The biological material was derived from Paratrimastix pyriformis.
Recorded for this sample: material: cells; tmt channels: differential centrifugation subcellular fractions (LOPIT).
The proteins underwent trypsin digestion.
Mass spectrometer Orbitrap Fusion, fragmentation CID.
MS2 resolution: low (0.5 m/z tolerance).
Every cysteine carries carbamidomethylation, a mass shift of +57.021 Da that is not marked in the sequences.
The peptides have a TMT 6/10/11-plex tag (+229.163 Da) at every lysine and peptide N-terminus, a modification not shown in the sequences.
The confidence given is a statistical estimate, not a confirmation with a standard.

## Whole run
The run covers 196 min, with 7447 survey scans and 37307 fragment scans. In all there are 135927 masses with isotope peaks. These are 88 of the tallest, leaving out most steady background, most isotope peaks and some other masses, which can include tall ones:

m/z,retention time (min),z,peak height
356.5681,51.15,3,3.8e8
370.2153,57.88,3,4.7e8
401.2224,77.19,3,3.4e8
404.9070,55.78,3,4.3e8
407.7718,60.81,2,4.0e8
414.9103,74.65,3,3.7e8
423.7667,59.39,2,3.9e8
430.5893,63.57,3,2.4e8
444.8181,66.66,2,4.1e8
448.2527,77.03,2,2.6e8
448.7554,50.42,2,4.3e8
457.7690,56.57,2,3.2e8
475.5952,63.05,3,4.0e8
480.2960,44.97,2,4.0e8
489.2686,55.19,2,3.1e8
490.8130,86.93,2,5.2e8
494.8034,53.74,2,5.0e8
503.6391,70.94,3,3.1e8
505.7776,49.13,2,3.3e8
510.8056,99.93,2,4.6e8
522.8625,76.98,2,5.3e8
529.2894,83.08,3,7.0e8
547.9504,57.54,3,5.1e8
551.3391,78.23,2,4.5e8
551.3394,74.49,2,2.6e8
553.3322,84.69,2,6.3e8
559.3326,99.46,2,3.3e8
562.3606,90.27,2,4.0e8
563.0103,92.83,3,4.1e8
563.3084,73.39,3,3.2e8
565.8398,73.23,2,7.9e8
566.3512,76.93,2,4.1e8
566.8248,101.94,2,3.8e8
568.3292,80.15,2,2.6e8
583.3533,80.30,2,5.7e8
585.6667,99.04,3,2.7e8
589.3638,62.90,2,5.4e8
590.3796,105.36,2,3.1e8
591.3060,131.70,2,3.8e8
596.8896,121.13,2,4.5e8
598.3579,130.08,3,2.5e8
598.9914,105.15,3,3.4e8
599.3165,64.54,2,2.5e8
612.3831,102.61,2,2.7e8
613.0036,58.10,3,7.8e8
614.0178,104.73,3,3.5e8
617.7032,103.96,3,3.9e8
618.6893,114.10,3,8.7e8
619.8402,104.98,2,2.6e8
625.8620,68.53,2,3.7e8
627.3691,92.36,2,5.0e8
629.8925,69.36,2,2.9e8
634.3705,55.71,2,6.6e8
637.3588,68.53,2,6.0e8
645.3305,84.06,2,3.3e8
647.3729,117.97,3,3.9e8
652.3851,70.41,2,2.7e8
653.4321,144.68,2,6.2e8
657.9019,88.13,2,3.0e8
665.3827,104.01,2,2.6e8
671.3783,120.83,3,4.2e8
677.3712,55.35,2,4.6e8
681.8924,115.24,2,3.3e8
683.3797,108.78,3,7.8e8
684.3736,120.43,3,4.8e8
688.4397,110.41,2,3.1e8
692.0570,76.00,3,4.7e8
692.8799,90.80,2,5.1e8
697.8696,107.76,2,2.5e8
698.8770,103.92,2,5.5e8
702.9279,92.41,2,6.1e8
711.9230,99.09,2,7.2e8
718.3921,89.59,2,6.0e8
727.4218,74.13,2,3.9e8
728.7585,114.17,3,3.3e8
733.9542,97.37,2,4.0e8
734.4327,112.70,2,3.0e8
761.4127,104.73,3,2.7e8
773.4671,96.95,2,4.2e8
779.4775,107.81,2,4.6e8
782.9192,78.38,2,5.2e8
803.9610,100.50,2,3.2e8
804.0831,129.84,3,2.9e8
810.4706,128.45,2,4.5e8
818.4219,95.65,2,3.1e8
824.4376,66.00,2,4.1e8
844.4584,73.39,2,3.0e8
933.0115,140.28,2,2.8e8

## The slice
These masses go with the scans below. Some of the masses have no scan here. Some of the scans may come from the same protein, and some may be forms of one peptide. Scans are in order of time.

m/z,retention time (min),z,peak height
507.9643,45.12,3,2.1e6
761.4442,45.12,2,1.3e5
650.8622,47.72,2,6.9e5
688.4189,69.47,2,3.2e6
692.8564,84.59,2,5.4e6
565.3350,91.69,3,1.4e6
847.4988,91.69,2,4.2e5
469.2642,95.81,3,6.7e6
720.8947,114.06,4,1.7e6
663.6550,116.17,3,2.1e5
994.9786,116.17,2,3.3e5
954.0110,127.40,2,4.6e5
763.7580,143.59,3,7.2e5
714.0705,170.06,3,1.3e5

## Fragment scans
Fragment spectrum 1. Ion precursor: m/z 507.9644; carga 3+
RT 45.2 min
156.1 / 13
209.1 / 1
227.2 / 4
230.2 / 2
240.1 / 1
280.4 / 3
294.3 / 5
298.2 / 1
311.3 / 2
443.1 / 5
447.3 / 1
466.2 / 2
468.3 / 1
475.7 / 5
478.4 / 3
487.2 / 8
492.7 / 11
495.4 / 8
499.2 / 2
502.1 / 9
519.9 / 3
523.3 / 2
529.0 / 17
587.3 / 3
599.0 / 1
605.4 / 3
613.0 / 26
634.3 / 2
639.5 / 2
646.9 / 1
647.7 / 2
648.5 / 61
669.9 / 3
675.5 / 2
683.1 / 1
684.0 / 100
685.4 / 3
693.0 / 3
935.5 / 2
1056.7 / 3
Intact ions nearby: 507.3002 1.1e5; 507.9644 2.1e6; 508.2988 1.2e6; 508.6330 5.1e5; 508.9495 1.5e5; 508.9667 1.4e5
Peptide call: KPAEATPAAAH - 0.99
Matched peaks:
y1 156.1
y2 227.2
b1++ 294.3
b4++ 443.1
y5 466.2
b5++ 478.4
precursor-H2O+++ 502.1
b6-H2O++ 519.9
b6++ 529.0
b1 587.3
b8++ 613.0
b9-H2O++ 639.5
b9++ 648.5
b10++ 684.0
y10 935.5
b6 1056.7

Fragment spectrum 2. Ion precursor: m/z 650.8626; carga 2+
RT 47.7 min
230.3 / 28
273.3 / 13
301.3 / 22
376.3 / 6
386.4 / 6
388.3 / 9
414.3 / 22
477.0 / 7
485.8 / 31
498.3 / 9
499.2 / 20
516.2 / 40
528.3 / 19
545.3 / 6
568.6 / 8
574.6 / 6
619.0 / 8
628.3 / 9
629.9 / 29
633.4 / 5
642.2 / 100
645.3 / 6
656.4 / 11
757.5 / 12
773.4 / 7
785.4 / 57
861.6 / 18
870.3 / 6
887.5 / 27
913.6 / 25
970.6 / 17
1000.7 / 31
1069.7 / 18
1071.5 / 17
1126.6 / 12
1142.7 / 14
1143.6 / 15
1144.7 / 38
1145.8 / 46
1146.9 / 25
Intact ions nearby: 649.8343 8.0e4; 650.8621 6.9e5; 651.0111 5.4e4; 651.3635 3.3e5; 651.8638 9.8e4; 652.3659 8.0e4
Peptide call: ALNQEQGVGR - 0.99
Matched peaks:
a1 273.3
b1 301.3
a2 386.4
y4 388.3
b2 414.3
y5 516.2
b3 528.3
y6-NH3 628.3
precursor-H2O++ 642.2
y6 645.3
b4 656.4
a5 757.5
y7 773.4
b5 785.4
y8-NH3 870.3
y8 887.5
b6 913.6
b7 970.6
y9 1000.7
b8 1069.7
b9 1126.6

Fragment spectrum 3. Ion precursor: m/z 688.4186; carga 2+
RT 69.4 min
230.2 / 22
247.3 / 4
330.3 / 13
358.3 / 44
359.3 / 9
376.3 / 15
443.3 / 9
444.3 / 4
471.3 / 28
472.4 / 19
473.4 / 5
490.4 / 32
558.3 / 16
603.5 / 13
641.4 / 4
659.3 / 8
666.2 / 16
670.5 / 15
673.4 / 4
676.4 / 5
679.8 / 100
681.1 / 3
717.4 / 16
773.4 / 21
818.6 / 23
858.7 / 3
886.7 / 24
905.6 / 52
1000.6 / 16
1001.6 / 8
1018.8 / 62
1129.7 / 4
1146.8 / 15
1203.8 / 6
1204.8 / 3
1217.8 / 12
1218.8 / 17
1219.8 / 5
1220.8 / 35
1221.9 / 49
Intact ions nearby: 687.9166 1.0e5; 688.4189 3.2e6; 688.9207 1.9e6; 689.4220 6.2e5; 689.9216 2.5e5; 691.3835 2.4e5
Peptide call: QLSTNINK - 0.99
Matched peaks:
a1 330.3
b1 or y1-H2O 358.3
y1 376.3
a2 443.3
b2 471.3
y2 490.4
b3 558.3
y3 603.5
b4-H2O 641.4
b4 659.3
precursor-H2O++ 679.8
y4 717.4
b5 773.4
y5 818.6
b6 886.7
y6 905.6
b7 1000.6
b7 13C 1001.6
y7 1018.8

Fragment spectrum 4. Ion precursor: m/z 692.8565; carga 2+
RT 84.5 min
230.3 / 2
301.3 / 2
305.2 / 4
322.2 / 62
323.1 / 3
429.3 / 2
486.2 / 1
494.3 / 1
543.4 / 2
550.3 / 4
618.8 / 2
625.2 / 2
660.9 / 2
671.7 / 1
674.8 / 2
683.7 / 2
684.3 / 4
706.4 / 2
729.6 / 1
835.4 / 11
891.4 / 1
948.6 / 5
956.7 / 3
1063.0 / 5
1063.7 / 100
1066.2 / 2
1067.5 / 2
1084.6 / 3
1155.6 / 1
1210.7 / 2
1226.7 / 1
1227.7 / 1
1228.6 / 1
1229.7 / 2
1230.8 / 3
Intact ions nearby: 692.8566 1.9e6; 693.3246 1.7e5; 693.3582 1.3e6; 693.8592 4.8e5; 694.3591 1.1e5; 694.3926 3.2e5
Peptide call: AQGGYEIDFR - 0.99
Matched peaks:
b1 301.3
y2-NH3 305.2
y2 322.2
b2 429.3
b4 543.4
y4 550.3
b5 706.4
b6 835.4
b7 948.6
y8 956.7
b8 1063.7
y9 1084.6
b9 1210.7

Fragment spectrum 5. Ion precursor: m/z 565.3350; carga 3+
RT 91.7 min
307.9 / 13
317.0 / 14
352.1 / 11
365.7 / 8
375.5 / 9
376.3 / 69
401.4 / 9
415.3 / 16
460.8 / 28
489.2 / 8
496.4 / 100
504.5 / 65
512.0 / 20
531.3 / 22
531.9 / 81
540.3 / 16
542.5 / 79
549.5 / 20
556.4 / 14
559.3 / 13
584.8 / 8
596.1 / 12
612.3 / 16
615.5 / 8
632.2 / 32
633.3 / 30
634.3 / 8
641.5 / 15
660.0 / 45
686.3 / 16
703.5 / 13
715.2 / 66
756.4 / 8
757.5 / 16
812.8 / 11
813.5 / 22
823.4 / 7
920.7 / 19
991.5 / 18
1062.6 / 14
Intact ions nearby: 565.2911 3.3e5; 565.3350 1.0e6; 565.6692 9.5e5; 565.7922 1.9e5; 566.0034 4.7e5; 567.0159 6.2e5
Peptide call: IIETAYAAQQK - 0.99
Matched peaks:
y3++ 317.0
y1 376.3
b7++ 496.4
y2 504.5
b8++ 531.9
b9++ 596.1
y3-NH3 615.5
y3 632.2
b10++ 660.0
b4 or y4-NH3 686.3
y4 703.5
b5 757.5
b6 920.7
b7 991.5
b8 1062.6

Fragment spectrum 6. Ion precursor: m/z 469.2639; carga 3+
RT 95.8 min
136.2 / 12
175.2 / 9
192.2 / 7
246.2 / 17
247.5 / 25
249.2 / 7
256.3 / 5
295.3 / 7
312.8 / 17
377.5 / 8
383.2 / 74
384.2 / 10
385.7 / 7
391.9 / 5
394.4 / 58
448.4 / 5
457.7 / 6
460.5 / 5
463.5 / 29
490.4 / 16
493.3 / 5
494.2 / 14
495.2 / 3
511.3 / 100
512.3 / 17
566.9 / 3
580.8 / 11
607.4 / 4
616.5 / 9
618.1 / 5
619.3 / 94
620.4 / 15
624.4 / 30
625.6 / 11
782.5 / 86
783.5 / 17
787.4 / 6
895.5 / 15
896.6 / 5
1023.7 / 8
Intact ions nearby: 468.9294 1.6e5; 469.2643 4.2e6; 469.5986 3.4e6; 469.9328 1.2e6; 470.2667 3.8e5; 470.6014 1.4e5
Peptide call: FLEYLQHAR - 0.99
Matched peaks:
Y immonium 136.2
y1 175.2
y3++ 192.2
y2 246.2
y4++ 256.3
y5++ 312.8
y3 383.2
y3 13C 384.2
b4++ 391.9
y6++ 394.4
b5++ 448.4
precursor-H2O+++ 463.5
b2 490.4
y4-NH3 494.2
y4-NH3 13C 495.2
y4 511.3
b7++ 580.8
b8++ 616.5
b3 619.3
b3 13C 620.4
y5 624.4
b4 782.5
b4 13C 783.5
y6 787.4
b5 895.5
b5 13C 896.6
b6 1023.7

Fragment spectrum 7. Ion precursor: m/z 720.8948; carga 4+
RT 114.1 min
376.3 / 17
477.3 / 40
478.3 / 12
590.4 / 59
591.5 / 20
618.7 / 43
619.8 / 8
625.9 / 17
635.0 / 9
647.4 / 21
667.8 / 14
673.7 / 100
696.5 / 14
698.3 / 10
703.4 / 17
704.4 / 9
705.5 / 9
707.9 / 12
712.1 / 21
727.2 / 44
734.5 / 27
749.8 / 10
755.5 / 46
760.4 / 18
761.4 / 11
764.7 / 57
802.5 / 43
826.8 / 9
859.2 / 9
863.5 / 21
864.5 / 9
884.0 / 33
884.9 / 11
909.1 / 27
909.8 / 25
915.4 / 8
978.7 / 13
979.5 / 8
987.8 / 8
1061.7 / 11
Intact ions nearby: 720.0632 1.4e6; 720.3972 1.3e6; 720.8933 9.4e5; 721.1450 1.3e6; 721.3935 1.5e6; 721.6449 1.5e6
Peptide call: AFQALFEQEKDHDCILTK - 0.99
Matched peaks:
y1 376.3
y2 477.3
y2 13C 478.3
y3 590.4
y3 13C 591.5
b9++ or b4 647.4
b13+++ 673.7
y4 703.4
y4 13C 704.4
y13+++ 707.9
b5 760.4
b5 13C 761.4
b15+++ 764.7
y10++ 859.2
y5 863.5
y5 13C 864.5
y6 or y12-H2O++ 978.7
y12++ 987.8

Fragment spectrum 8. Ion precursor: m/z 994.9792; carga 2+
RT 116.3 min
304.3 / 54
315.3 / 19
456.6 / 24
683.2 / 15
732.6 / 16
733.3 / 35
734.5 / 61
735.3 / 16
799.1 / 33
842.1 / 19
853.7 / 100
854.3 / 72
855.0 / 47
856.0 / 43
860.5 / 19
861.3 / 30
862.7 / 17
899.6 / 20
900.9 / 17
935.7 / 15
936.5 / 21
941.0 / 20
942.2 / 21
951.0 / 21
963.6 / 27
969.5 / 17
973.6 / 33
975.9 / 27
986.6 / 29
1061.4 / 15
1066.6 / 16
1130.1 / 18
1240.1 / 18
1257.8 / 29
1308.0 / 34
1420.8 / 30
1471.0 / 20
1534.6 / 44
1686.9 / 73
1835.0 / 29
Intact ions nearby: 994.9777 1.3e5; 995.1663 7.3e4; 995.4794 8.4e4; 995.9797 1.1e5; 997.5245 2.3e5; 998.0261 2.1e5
Peptide call: LLFEECGVEYTDER - 0.90
Matched peaks:
y2 304.3
a1 315.3
b2 or y7++ 456.6
y5 683.2
b4 732.6
b5 861.3
y10 1257.8

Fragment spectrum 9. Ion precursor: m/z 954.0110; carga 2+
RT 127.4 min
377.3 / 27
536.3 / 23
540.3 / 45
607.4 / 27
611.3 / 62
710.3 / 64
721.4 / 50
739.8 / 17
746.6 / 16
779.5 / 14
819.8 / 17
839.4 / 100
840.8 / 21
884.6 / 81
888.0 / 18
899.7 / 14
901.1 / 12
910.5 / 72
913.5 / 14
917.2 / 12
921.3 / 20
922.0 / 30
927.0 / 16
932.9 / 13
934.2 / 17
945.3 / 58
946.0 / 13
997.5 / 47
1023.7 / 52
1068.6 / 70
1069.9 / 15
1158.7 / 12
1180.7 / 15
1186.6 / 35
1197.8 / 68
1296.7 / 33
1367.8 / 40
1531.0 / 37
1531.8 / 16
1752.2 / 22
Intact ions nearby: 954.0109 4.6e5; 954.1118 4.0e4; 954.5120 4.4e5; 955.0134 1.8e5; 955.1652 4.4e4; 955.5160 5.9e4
Peptide call: FYAVEALYNACK - 0.99
Matched peaks:
b1 377.3
y2 536.3
b2 540.3
y3 607.4
b3 611.3
b4 710.3
y4 721.4
b5 839.4
y5 884.6
b6 910.5
precursor-H2O++ 945.3
y6 997.5
b7 1023.7
y7 1068.6
a8 1158.7
y8-NH3 1180.7
b8 1186.6
y8 1197.8
y9 1296.7
y10 1367.8
y11 1531.0

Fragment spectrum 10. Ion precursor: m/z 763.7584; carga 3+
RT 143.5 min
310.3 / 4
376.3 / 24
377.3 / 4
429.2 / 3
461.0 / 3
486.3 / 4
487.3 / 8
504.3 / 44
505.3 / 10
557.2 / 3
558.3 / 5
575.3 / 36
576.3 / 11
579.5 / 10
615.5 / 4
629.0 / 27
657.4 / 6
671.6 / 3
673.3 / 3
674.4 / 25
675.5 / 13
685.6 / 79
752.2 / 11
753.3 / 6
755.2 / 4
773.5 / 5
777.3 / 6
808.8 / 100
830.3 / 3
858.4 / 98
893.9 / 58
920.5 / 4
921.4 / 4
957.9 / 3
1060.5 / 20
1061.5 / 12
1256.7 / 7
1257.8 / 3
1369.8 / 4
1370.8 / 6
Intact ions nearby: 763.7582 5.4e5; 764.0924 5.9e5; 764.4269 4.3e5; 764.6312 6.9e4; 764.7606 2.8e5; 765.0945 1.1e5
Peptide call: DM[+15.9949]GIDPADPVIFVVAQK - 0.99
Matched peaks:
y1 376.3
y1 13C 377.3
y6++ 461.0
y2-H2O 486.3
y2-NH3 487.3
y2 504.3
y2 13C 505.3
y3-H2O 557.2
y3 575.3
y3 13C 576.3
b9++ 579.5
y9++ 615.5
b10++ 629.0
y4-NH3 657.4
y4 674.4
y4 13C 675.5
b11++ 685.6
y5 773.5
b5 777.3
b13++ 808.8
b14++ 858.4
b15++ 893.9
y6 920.5
b16++ 957.9
b8 1060.5
b8 13C 1061.5
b10 1256.7
b10 13C 1257.8
b11 1369.8

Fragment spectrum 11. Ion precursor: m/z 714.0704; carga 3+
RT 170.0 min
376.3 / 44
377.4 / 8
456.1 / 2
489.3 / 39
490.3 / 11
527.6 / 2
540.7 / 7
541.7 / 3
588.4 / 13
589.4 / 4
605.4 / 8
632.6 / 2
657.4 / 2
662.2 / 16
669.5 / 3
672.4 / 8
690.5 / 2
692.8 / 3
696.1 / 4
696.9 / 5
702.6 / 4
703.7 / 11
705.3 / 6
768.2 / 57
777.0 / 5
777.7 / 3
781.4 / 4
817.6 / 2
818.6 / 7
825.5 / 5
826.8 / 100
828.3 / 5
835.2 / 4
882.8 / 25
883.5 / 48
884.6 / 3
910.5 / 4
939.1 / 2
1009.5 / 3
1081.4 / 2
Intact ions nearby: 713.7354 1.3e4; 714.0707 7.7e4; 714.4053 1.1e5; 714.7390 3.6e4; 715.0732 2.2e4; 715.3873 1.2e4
Peptide call: FAEEGFVAELTEVLK - 0.99
Matched peaks:
y1 376.3
y2 489.3
y2 13C 490.3
y3 588.4
y3 13C 589.4
b9++ 605.4
b10++ 662.2
b11-H2O++ 703.7
b12-H2O++ 768.2
b12++ 777.0
y5 818.6
b13++ 826.8
y14++ 882.8
b6 910.5
b7 1009.5

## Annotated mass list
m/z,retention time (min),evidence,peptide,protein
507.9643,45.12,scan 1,KPAEATPAAAH,Defective in cullin neddylation protein (A0ABQ8UZF0)
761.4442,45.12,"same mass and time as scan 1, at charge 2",KPAEATPAAAH,Defective in cullin neddylation protein (A0ABQ8UZF0)
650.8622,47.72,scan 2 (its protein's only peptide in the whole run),ALNQEQGVGR,GPN-loop GTPase 2 (A0ABQ8UQ39) (rests on one peptide)
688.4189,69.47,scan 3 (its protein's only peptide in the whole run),QLSTNINK,RING3 protein (A0ABQ8UEW8) (rests on one peptide)
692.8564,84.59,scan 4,AQGGYEIDFR,Defective in cullin neddylation protein (A0ABQ8UZF0)
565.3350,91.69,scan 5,IIETAYAAQQK,Defective in cullin neddylation protein (A0ABQ8UZF0)
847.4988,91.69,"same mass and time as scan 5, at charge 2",IIETAYAAQQK,Defective in cullin neddylation protein (A0ABQ8UZF0)
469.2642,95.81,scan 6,FLEYLQHAR,Defective in cullin neddylation protein (A0ABQ8UZF0)
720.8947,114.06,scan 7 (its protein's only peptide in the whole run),AFQALFEQEKDHDCILTK,Hemicentin-1-like von Willebrand factor A domain-containing protein (A0ABQ8UY74) (rests on one peptide)
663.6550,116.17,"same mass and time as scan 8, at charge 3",LLFEECGVEYTDER,Glutathione S-transferase 1 (A0ABQ8UQQ1)
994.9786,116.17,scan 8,LLFEECGVEYTDER,Glutathione S-transferase 1 (A0ABQ8UQQ1)
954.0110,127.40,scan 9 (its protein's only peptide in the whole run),FYAVEALYNACK,Vacuolar protein 14 C-terminal Fig4-binding domain-containing protein (A0ABQ8UDT2) (rests on one peptide)
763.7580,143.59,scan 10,DM[+15.9949]GIDPADPVIFVVAQK,Defective in cullin neddylation protein (A0ABQ8UZF0)
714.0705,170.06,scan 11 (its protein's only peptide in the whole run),FAEEGFVAELTEVLK,Nucleotide exchange factor Fes1 domain-containing protein (A0ABQ8U518) (rests on one peptide)

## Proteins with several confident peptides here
- Scans 1, 4, 5, 6 and 10: 5 peptides of Defective in cullin neddylation protein (PAPYR_403, A0ABQ8UZF0). These scans cover residues 25-35, 46-55, 119-135, 224-232 and 278-288 of its 288 residues.